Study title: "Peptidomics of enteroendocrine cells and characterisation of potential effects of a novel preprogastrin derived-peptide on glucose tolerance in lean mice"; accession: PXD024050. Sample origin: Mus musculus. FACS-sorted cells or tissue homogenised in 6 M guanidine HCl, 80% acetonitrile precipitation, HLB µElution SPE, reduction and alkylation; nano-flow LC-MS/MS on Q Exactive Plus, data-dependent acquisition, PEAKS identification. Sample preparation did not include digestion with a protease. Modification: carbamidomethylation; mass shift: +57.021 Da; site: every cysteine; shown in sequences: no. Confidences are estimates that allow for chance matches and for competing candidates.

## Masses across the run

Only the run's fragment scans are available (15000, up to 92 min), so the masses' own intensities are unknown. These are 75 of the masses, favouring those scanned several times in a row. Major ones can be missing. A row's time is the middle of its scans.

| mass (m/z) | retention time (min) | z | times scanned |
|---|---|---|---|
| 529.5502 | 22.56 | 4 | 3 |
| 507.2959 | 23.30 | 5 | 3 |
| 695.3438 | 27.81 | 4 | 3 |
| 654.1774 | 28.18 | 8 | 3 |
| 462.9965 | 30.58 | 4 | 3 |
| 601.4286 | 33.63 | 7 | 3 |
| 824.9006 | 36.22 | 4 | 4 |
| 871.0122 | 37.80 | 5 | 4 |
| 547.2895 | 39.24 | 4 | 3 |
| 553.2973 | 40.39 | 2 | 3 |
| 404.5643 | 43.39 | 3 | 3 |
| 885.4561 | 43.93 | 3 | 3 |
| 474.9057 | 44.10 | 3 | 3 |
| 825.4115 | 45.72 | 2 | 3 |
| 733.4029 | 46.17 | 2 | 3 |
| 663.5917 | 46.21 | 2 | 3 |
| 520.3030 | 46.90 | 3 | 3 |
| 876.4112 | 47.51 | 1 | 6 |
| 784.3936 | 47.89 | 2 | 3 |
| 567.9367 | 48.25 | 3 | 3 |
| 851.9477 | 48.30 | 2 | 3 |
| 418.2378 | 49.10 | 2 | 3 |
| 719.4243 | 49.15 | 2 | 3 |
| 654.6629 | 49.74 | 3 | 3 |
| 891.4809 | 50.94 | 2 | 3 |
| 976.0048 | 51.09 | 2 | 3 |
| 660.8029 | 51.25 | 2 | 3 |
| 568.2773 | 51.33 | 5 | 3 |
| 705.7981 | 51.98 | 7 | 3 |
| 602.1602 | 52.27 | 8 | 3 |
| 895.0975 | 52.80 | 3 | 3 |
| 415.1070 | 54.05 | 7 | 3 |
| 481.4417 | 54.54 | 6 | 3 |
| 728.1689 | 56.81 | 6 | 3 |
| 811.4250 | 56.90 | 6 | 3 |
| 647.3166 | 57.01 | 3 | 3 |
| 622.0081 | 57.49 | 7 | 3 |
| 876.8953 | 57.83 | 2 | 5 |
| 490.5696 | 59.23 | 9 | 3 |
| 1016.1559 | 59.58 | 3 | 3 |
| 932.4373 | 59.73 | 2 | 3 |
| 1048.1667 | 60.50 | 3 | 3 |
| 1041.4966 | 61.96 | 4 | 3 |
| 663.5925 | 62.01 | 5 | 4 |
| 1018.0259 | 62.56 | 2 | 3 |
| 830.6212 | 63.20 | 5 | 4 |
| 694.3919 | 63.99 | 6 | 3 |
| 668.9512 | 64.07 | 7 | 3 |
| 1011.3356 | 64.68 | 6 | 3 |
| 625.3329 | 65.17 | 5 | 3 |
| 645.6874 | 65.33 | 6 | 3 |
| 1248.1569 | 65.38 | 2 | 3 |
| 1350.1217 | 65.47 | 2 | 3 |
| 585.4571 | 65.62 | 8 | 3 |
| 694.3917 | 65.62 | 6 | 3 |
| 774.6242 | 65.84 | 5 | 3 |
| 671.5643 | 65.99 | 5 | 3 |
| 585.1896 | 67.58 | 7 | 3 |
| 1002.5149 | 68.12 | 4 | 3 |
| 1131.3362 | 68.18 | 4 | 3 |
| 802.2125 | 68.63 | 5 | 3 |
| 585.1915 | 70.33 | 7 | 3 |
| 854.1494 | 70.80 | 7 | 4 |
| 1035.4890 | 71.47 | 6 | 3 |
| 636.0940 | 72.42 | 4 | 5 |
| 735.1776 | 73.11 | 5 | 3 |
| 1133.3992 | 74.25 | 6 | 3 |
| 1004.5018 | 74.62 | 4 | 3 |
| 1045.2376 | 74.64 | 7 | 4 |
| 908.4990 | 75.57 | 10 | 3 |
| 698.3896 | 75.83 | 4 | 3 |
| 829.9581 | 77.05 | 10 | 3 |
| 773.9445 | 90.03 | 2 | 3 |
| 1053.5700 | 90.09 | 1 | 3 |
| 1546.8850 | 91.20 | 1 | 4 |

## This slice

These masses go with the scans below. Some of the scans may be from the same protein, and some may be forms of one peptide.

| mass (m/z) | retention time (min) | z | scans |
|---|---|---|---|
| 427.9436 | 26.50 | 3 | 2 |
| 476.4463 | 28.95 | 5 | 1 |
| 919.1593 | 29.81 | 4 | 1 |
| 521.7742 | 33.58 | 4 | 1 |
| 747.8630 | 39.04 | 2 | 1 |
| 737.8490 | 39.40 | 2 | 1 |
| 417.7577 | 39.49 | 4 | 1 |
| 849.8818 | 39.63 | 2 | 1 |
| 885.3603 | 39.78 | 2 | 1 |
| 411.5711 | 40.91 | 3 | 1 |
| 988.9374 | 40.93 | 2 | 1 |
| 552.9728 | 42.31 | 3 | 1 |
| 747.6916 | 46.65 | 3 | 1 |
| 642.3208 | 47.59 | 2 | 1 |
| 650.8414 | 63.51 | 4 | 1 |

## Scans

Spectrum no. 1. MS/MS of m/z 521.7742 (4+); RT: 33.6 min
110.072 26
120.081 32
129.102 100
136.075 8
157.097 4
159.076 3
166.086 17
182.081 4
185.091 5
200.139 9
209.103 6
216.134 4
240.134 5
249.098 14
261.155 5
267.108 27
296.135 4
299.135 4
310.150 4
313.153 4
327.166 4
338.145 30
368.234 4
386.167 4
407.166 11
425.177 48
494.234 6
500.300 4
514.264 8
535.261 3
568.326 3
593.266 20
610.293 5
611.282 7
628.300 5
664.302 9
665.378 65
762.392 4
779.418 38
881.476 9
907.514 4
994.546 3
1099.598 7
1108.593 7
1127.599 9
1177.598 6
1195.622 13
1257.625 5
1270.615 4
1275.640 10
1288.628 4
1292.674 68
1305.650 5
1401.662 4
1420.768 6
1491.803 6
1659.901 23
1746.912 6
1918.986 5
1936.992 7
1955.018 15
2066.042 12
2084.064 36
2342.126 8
Leading candidate: [Acetyl]-SHASPAAKPSNSKNPRVFF
P(correct): 0.99
From: Peptidyl-prolyl cis-trans isomerase D (Ppid, Q9CR16)
Explained peaks:
y1 +F	166.086
y2 +F	313.153
y4 +RV	568.326
y5 +P	665.378
y6 +N	779.418
y7 +K	907.514
y8 +S	994.546
y9 +N	1108.593
y10 +S	1195.622
y11 +P	1292.674
y12 +K	1420.768
y13 +A	1491.803
y15 +PA	1659.901
y16 +S	1746.912
y18 +HA	1955.018
b2 +[Acetyl]-SH	267.108
b3 +A	338.145
b4 +S	425.177
b6 +PA	593.266
b7 +A	664.302
b13	1305.650
b18	1918.986
y6-NH3	762.392
y10-H2O	1177.598
y11-NH3	1275.640
y18-H2O	1936.992
b2-H2O	249.098
b4-H2O	407.166
b13-NH3	1288.628
a3	310.150
precursor	2084.064
int. SP-CO	157.097
int. AS	159.076
int. SP	185.091
int. AK	200.139
int. HA	209.103
int. SK	216.134
int. PAA	240.134
int. HAS	296.135
int. PSN	299.135
int. ASPA	327.166
int. PSNS	386.167
int. PRVF	500.300
int. PSNSK	514.264
int. PSNSKN	628.300
imm. H	110.072
imm. F	120.081

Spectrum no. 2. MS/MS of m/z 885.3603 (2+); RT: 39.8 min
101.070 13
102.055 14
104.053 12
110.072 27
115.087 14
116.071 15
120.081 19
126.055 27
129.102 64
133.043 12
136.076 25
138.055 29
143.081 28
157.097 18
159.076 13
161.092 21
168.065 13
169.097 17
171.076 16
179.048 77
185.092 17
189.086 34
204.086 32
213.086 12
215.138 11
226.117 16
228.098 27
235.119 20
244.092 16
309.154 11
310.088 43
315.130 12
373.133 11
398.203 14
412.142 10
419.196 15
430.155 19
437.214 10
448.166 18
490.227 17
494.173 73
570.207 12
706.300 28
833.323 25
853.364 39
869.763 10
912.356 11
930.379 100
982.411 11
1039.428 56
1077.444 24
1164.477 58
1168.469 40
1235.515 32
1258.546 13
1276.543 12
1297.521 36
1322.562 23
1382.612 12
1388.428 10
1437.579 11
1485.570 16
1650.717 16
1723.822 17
Leading candidate: STGSDSASFPHTTPSMC
P(correct): 0.99
From: Poly(rC)-binding protein 2 (Pcbp2, Q61990)
Explained peaks:
y1 +C	179.048
y2 +M	310.088
y4 +PS	494.173
y7 +HTT	833.323
y8 +P	930.379
y9 +F	1077.444
y10 +S	1164.477
y11 +A	1235.515
y13 +DS	1437.579
b2 +ST	189.086
b5 +GSD	448.166
b13	1276.543
b2-H2O	171.076
b3-H2O	228.098
b4-H2O	315.130
b5-H2O	430.155
a2	161.092
int. PS-CO	157.097
int. TG	159.076
int. PS	185.092
int. PH	235.119
int. PHTT	437.214
imm. M	104.053
imm. H	110.072
imm. F	120.081
imm. C(cam)	133.043

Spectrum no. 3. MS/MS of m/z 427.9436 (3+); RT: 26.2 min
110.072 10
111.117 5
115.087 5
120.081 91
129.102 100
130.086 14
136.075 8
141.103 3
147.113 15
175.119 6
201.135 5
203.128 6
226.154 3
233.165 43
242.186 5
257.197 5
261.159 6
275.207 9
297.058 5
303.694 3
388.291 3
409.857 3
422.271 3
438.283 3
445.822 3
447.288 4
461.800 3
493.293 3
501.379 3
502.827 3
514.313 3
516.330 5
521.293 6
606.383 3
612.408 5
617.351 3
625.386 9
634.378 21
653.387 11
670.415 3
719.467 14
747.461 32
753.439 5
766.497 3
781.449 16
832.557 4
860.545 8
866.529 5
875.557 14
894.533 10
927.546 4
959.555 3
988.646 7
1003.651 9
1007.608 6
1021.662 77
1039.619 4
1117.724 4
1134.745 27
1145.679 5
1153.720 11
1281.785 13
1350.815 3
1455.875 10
Leading candidate: FIVRHQLLKK
P(correct): 0.99
From: Cytochrome c oxidase subunit 7C, mitochondrial (Cox7c, P17665)
Explained peaks:
y1 +K	147.113
y2 +K	275.207
y3 +L	388.291
y4 +L	501.379
y6 +HQ	766.497
y7++ +R	461.800
y8 +V	1021.662
y9 +I	1134.745
b2 +FI	261.159
b4 +VR	516.330
b5 +H	653.387
b6 +Q	781.449
b7 +L	894.533
b8 +L	1007.608
y1-H2O	129.102
y1-NH3	130.086
y2-H2O	257.197
y5-NH3	612.408
y8-NH3++	502.827
y9-NH3	1117.724
a2	233.165
a7	866.529
precursor-NH3+++	422.271
int. LK	242.186
int. VRHQ	521.293
imm. H	110.072
imm. F	120.081

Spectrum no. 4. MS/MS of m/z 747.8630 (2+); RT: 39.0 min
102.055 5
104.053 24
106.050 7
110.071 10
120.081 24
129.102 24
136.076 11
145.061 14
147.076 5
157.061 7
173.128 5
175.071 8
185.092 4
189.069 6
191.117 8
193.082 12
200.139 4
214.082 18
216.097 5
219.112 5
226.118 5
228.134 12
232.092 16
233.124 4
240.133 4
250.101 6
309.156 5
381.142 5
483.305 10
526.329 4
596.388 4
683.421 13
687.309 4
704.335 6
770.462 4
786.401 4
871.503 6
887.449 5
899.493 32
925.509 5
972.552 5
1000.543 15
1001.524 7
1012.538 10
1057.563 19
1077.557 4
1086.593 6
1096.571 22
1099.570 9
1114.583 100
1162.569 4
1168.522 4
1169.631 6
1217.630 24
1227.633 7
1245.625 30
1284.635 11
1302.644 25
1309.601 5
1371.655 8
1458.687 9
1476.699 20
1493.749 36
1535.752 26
Leading candidate: INVRLSSETGGMGSS
P(correct): 0.99
From: Poly(rC)-binding protein 2 (Pcbp2, Q61990)
Explained peaks:
y1 +S	106.050
y2 +S	193.082
y3 +G	250.101
y4 +M	381.142
y12	1168.522
b2 +IN	228.134
b4 +VR	483.305
b5 +L	596.388
b6 +S	683.421
b8 +SE	899.493
b9 +T	1000.543
b10 +G	1057.563
b11 +G	1114.583
b12 +M	1245.625
b13 +G	1302.644
y2-H2O	175.071
y3-H2O	232.092
b11-H2O	1096.571
b13-H2O	1284.635
b14-H2O	1371.655
a2	200.139
a8	871.503
a9	972.552
a11	1086.593
a12	1217.630
int. GS	145.061
int. GM	189.069
int. TGG	216.097
imm. E	102.055
imm. M	104.053

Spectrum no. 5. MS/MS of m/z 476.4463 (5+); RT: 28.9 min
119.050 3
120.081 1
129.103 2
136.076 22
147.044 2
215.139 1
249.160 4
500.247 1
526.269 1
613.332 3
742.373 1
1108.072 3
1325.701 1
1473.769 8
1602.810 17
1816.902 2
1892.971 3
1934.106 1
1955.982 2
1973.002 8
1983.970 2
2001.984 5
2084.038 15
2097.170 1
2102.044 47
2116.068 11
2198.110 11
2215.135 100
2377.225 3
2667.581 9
Leading candidate: YLERVDEMHRRKYARCPV
P(correct): 0.90
From: Hydroxymethylglutaryl-CoA synthase, mitochondrial (Hmgcs2, P54869)
Explained peaks:
y2 +PV	215.139
y11	1473.769
y12 +E	1602.810
y14 +VD	1816.902
y15 +R	1973.002
y16 +E	2102.044
y17 +L	2215.135
y17++	1108.072
y10-NH3	1325.701
y15-NH3	1955.982
y16-H2O	2084.038
y17-NH3	2198.110
a2	249.160
int. ERVD	500.247
imm. Y	136.076

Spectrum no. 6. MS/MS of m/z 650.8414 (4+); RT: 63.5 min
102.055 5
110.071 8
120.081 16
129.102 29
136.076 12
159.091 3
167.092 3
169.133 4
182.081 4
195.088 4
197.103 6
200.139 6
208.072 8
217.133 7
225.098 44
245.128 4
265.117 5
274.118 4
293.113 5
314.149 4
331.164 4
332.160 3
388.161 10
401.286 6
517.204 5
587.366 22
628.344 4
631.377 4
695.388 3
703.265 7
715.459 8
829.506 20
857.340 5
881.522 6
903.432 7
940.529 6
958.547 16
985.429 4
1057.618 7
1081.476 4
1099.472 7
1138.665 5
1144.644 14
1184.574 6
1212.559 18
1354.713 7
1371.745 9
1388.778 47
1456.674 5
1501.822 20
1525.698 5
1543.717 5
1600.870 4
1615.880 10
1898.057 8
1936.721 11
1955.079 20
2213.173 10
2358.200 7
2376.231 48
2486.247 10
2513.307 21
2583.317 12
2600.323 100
Leading candidate: SHYEEGPGKNLPFSVENKWRLL
P(correct): 0.99
From: Cytochrome c oxidase subunit 7C, mitochondrial (Cox7c, P17665)
Explained peaks:
y3 +RLL	401.286
y4 +W	587.366
y5 +K	715.459
y6 +N	829.506
y7 +E	958.547
y8 +V	1057.618
y9 +S	1144.644
y11 +PF	1388.778
y13 +NL	1615.880
y16 +PGK	1898.057
y17 +G	1955.079
y18+++ +E	695.388
y19 +E	2213.173
y20 +Y	2376.231
y21 +H	2513.307
b2 +SH	225.098
b3 +Y	388.161
b4 +E	517.204
b6 +EG	703.265
b8 +PG	857.340
b9 +K	985.429
b10 +N	1099.472
b11 +L	1212.559
b13 +PF	1456.674
b14 +S	1543.717
y7-H2O	940.529
y11-NH3	1371.745
y20-H2O	2358.200
b10-H2O	1081.476
b14-H2O	1525.698
a2	197.103
a11	1184.574
precursor	2600.323
int. PF-CO	217.133
int. PF	245.128
int. YE-CO	265.117
int. YE	293.113
int. PFS-H2O	314.149
int. PFS	332.160
imm. E	102.055
imm. H	110.071
imm. F	120.081
imm. Y	136.076
imm. W	159.091

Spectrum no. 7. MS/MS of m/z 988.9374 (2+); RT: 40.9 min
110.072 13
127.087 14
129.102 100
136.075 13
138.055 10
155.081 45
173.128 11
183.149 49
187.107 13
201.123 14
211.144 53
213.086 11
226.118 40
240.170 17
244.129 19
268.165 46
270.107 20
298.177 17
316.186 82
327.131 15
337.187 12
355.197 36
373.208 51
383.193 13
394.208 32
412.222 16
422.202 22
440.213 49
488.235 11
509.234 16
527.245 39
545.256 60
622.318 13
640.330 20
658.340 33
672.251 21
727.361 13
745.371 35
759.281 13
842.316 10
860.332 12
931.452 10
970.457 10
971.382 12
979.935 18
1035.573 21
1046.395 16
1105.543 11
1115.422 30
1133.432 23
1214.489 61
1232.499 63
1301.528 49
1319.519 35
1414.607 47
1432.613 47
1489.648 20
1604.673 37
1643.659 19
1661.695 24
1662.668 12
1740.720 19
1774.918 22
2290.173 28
Leading candidate: SSSGSEHSTEGSVSLGDGPLS
P(correct): 0.99
From: La-related protein 4 (Larp4, Q8BWW4)
Explained peaks:
y3 +PLS	316.186
y4 +G	373.208
y5 +D	488.235
y6 +G	545.256
y7 +L	658.340
y8 +S	745.371
b7	672.251
b8 +S	759.281
b9 +T	860.332
b11 +EG	1046.395
b12 +S	1133.432
b13 +V	1232.499
b14 +S	1319.519
b15 +L	1432.613
b16 +G	1489.648
b17 +D	1604.673
b18 +G	1661.695
y2-H2O	201.123
y3-H2O	298.177
y4-H2O	355.197
y6-H2O	527.245
y7-H2O	640.330
y8-H2O	727.361
b9-H2O	842.316
b10-H2O	971.382
b12-H2O	1115.422
b13-H2O	1214.489
b14-H2O	1301.528
b15-H2O	1414.607
b18-H2O	1643.659
b19-H2O	1740.720
precursor-H2O++	979.935
int. GP-CO	127.087
int. GP	155.081
int. PL-CO	183.149
int. SV	187.107
int. PL	211.144
int. GSV-H2O	226.118
int. GSV	244.129
int. GPL	268.165
int. DGP	270.107
int. GDGP	327.131
int. DGPL	383.193
imm. H	110.072

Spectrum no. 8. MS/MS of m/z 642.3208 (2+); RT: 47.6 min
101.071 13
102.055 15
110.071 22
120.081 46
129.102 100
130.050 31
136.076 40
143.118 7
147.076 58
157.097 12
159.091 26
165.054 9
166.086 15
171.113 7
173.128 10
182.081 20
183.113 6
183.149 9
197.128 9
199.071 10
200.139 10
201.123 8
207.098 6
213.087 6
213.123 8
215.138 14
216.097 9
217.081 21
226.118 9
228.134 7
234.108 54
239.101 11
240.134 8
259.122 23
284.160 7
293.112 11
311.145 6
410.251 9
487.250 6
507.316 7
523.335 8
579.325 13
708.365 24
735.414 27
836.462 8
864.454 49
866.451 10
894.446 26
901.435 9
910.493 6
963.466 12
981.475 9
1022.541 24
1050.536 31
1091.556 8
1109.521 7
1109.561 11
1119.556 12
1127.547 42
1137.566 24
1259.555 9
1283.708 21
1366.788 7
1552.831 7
Leading candidate: GVPRLPDEWSQ
P(correct): 0.99
From: Heat shock protein beta-1 (Hspb1, P14602)
Explained peaks:
y1 +Q	147.076
y2 +S	234.108
y9	1127.547
b2 +GV	157.097
b4 +PR	410.251
b5 +L	523.335
b7 +PD	735.414
b8 +E	864.454
b9 +W	1050.536
b10 +S	1137.566
y1-NH3	130.050
y2-H2O	216.097
y2-NH3	217.081
b10-H2O	1119.556
a2	129.102
a8	836.462
a9	1022.541
int. VP	197.128
int. PD	213.087
int. PRLPD	579.325
int. PRLPDE	708.365
imm. Q	101.071
imm. E	102.055
imm. W	159.091

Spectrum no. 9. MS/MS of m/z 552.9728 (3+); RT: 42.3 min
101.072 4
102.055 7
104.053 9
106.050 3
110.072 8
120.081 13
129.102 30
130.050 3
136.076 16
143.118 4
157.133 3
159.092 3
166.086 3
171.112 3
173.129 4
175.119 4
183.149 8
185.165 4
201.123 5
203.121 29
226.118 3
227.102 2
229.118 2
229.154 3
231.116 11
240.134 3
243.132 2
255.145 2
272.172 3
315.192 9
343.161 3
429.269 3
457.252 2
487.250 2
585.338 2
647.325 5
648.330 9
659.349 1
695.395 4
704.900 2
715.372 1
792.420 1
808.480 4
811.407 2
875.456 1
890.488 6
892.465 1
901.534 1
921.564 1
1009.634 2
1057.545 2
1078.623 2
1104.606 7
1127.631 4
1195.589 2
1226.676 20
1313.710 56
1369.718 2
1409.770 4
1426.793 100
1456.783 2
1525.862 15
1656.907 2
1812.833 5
Leading candidate: MVLSGCAIIVRGQPR
P(correct): 0.99
From: Staphylococcal nuclease domain-containing protein 1 (Snd1, Q78PY7)
Explained peaks:
y1 +R	175.119
y2 +P	272.172
y4 +GQ	457.252
y9	1009.634
y10++ +C	585.338
y11 +G	1226.676
y12 +S	1313.710
y13 +L	1426.793
y14 +V	1525.862
b2 +MV	231.116
y2-NH3	255.145
y6-NH3	695.395
y7-NH3	808.480
y8-NH3	921.564
y13-NH3	1409.770
y13-H2O++	704.900
a2	203.121
precursor	1656.907
int. LS-CO	173.129
int. LS	201.123
int. QP	226.118
imm. Q	101.072
imm. M	104.053

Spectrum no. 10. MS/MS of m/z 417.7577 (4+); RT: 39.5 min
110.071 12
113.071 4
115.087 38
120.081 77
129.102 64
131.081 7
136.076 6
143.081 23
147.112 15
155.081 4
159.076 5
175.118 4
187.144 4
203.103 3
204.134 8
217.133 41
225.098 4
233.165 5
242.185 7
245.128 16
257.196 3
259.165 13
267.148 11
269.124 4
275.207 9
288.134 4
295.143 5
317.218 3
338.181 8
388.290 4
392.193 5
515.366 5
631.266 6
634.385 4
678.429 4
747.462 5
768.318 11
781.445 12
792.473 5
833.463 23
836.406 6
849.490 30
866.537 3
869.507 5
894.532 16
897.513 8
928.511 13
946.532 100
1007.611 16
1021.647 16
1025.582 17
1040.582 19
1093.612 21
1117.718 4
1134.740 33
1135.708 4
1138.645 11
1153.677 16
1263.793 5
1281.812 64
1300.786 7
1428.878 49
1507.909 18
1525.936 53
Compared with scan 3, this peptide measures about 386.19 Da heavier. Shared peaks include that scan's y1, y2, y3 and y9.
Leading candidate: AAPFFIVRHQLLKK
P(correct): 0.99
From: Cytochrome c oxidase subunit 7C, mitochondrial (Cox7c, P17665)
Explained peaks:
y1 +K	147.112
y2 +K	275.207
y3 +L	388.290
y9	1134.740
y10 +F	1281.812
y11 +F	1428.878
y12 +P	1525.936
b2 +AA	143.081
y1-H2O	129.102
y2-H2O	257.196
y9-NH3	1117.718
a2	115.087
int. PFF	392.193
imm. H	110.071
imm. F	120.081

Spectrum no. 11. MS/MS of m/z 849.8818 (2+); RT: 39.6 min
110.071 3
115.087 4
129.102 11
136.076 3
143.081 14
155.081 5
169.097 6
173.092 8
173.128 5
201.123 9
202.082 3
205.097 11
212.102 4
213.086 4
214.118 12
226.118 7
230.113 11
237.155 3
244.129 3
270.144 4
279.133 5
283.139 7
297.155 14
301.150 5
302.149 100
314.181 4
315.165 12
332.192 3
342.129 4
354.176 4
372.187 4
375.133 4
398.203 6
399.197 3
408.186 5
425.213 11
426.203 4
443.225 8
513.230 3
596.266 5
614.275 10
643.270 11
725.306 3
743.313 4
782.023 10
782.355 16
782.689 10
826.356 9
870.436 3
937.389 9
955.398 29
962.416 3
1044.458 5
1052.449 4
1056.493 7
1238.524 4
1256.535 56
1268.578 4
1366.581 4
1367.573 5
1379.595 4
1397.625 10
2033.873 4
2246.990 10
Leading candidate: AAATQPDGKDTPDEPW
P(correct): 0.99
From: Staphylococcal nuclease domain-containing protein 1 (Snd1, Q78PY7)
Explained peaks:
y1 +W	205.097
y2 +P	302.149
y5 +PDE	643.270
y9	1044.458
y11 +PD	1256.535
b2 +AA	143.081
b3 +A	214.118
b4 +T	315.165
b5 +Q	443.225
b11	1056.493
b13 +PD	1268.578
b14 +E	1397.625
y11-H2O	1238.524
y12-H2O	1366.581
y12-NH3	1367.573
b4-H2O	297.155
b5-H2O	425.213
b14-H2O	1379.595
a2	115.087
int. AT-H2O	155.081
int. AT	173.092
int. TQ-H2O	212.102
int. PD	213.086
int. QP	226.118
int. TQ	230.113
int. KD	244.129
int. ATQ-H2O	283.139
int. ATQ	301.150
int. PDE	342.129
int. AATQ	372.187
int. ATQP	398.203
int. PDGKD	513.230
int. PDGKDT	614.275

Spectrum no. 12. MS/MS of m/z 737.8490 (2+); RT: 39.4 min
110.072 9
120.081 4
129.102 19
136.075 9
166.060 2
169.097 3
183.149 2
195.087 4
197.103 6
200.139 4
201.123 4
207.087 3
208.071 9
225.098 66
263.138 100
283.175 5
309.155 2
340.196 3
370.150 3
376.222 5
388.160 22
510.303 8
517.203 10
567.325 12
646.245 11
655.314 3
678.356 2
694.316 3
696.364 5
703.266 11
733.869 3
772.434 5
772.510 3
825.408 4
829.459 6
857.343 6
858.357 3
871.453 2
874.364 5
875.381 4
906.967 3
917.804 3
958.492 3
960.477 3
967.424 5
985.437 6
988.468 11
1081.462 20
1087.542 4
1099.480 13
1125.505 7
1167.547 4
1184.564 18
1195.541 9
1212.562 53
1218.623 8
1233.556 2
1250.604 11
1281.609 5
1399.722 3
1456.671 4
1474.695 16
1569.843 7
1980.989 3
Compared with scan 6, the neutral mass is about 1125.65 Da lighter. Shared peaks include scan 6's b2, b3, b4, b6, b8, b9, b10 and b11. Moved by the same mass: scan 6's y19 to 1087.542 (y10 here), y20 to 1250.604 (y11 here).
Leading candidate: SHYEEGPGKNLPF
P(correct): 0.99
From: Cytochrome c oxidase subunit 7C, mitochondrial (Cox7c, P17665)
Explained peaks:
y2 +PF	263.138
y3 +L	376.222
y7	772.434
y8 +G	829.459
y9 +E	958.492
y10 +E	1087.542
y11 +Y	1250.604
b2 +SH	225.098
b3 +Y	388.160
b4 +E	517.203
b5 +E	646.245
b6 +G	703.266
b8 +PG	857.343
b9 +K	985.437
b10 +N	1099.480
b11 +L	1212.562
b12++ +P	655.314
b2-H2O	207.087
b3-H2O	370.150
b9-H2O	967.424
b10-H2O	1081.462
b11-NH3	1195.541
a2	197.103
a11	1184.564
precursor	1474.695
int. PGK	283.175
int. GPGK	340.196
int. PGKNL	510.303
imm. H	110.072
imm. F	120.081
imm. Y	136.075

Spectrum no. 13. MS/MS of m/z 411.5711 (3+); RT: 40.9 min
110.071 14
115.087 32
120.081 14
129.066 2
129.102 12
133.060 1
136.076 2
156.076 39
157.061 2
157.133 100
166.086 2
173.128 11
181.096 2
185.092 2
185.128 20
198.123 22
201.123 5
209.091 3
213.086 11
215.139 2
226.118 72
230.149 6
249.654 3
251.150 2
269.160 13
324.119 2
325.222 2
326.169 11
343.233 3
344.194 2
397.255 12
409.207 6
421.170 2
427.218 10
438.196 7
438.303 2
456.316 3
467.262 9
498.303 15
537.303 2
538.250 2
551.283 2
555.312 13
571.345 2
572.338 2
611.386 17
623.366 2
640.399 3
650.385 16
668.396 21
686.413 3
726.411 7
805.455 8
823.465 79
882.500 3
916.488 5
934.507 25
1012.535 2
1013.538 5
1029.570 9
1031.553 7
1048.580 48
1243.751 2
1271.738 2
Leading candidate: AIPQPDLTKLH
P(correct): 0.99
From: Poly(rC)-binding protein 2 (Pcbp2, Q61990)
Explained peaks:
y1 +H	156.076
y2 +L	269.160
y3 +K	397.255
y4 +T	498.303
y4++	249.654
y5 +L	611.386
y6 +D	726.411
y7 +P	823.465
y9 +PQ	1048.580
b2 +AI	185.128
y2-H2O	251.150
y7-H2O	805.455
y8-H2O++	467.262
y9-NH3	1031.553
a2	157.133
int. PD-CO	185.092
int. PQ-CO	198.123
int. PD	213.086
int. LT	215.139
int. PQ	226.118
int. TK	230.149
int. LTK-H2O	325.222
int. PDL	326.169
int. LTK	343.233
int. PDLT	427.218
int. PQPD	438.196
int. LTKL	456.316
int. PQPDL	551.283
int. PDLTK	555.312
int. PDLTKL	668.396
imm. H	110.071

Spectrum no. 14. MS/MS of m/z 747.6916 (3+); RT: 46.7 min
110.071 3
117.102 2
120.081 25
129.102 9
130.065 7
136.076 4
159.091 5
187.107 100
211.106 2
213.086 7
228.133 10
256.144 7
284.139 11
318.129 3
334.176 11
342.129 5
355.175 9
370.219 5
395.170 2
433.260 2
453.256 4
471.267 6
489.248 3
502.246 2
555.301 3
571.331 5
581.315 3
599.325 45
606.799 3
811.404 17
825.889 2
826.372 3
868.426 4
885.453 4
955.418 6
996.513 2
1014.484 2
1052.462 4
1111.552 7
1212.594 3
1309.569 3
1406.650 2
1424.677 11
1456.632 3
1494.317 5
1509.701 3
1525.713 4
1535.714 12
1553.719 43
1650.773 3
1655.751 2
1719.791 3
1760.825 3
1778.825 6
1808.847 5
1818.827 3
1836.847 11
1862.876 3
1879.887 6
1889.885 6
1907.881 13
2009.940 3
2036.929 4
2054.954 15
Leading candidate: RAAATQPDGKDTPDEPWAFPA
P(correct): 0.99
From: Staphylococcal nuclease domain-containing protein 1 (Snd1, Q78PY7)
Explained peaks:
y2 +PA	187.107
y3 +F	334.176
b4	370.219
b5 +T	471.267
b6 +Q	599.325
b8 +PD	811.404
b9 +G	868.426
b10 +K	996.513
b11 +D	1111.552
b12 +T	1212.594
b12++	606.799
b14 +PD	1424.677
b15 +E	1553.719
b16 +P	1650.773
b16++	825.889
b17 +W	1836.847
b18 +A	1907.881
b19 +F	2054.954
b5-H2O	453.256
b6-H2O	581.315
b15-H2O	1535.714
b17-H2O	1818.827
b18-H2O	1889.885
b19-H2O	2036.929
a6	571.331
a15	1525.713
a17	1808.847
a18	1879.887
int. PD	213.086
int. PW-CO	256.144
int. PW	284.139
int. PDE	342.129
int. PWA	355.175
int. PWAF	502.246
imm. F	120.081
imm. W	159.091

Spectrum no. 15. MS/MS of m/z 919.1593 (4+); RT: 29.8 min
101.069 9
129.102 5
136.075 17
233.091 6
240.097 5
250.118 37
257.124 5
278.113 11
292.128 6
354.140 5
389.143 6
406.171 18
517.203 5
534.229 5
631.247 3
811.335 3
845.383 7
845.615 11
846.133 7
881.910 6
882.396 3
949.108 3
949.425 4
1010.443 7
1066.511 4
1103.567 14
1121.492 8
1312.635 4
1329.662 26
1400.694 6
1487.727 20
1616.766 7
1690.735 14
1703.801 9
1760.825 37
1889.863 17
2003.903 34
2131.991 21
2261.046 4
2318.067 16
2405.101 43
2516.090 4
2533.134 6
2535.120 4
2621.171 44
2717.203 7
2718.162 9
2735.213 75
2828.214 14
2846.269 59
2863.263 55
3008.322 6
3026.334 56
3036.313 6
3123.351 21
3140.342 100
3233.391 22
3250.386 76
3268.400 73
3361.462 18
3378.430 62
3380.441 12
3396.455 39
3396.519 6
Leading candidate: not identified

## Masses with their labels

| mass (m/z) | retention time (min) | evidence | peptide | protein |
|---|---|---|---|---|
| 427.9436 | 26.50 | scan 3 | FIVRHQLLKK | Cox7c |
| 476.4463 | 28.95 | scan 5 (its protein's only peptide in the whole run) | YLERVDEMHRRKYARCPV | Hmgcs2 (rests on one peptide) |
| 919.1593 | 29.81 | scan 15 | unassigned | - |
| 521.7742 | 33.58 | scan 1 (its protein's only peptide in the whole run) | [Acetyl]-SHASPAAKPSNSKNPRVFF | Ppid (rests on one peptide) |
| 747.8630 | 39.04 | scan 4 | INVRLSSETGGMGSS | Pcbp2 |
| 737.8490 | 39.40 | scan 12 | SHYEEGPGKNLPF | Cox7c |
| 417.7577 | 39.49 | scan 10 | AAPFFIVRHQLLKK | Cox7c |
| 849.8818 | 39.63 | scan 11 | AAATQPDGKDTPDEPW | Snd1 |
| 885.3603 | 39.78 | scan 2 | STGSDSASFPHTTPSMC | Pcbp2 |
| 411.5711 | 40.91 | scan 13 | AIPQPDLTKLH | Pcbp2 |
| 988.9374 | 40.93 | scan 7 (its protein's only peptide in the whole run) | SSSGSEHSTEGSVSLGDGPLS | Larp4 (rests on one peptide) |
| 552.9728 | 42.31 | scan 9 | MVLSGCAIIVRGQPR | Snd1 |
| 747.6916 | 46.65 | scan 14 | RAAATQPDGKDTPDEPWAFPA | Snd1 |
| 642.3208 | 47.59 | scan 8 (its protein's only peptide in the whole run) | GVPRLPDEWSQ | Hspb1 (rests on one peptide) |
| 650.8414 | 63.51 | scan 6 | SHYEEGPGKNLPFSVENKWRLL | Cox7c |

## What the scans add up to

- Scans 2, 4 and 13: 3 peptides of Poly(rC)-binding protein 2 (Pcbp2, Q61990). These scans cover residues 197-213, 233-243 and 348-362 of its 362 residues.
- Scans 3, 6, 10 and 12: 4 peptides of Cytochrome c oxidase subunit 7C, mitochondrial (Cox7c, P17665). These scans cover residues 17-38 and 50-63 of its 63 residues.
- Scans 9, 11 and 14: 3 peptides of Staphylococcal nuclease domain-containing protein 1 (Snd1, Q78PY7). These scans cover residues 26-40 and 62-82 of its 910 residues.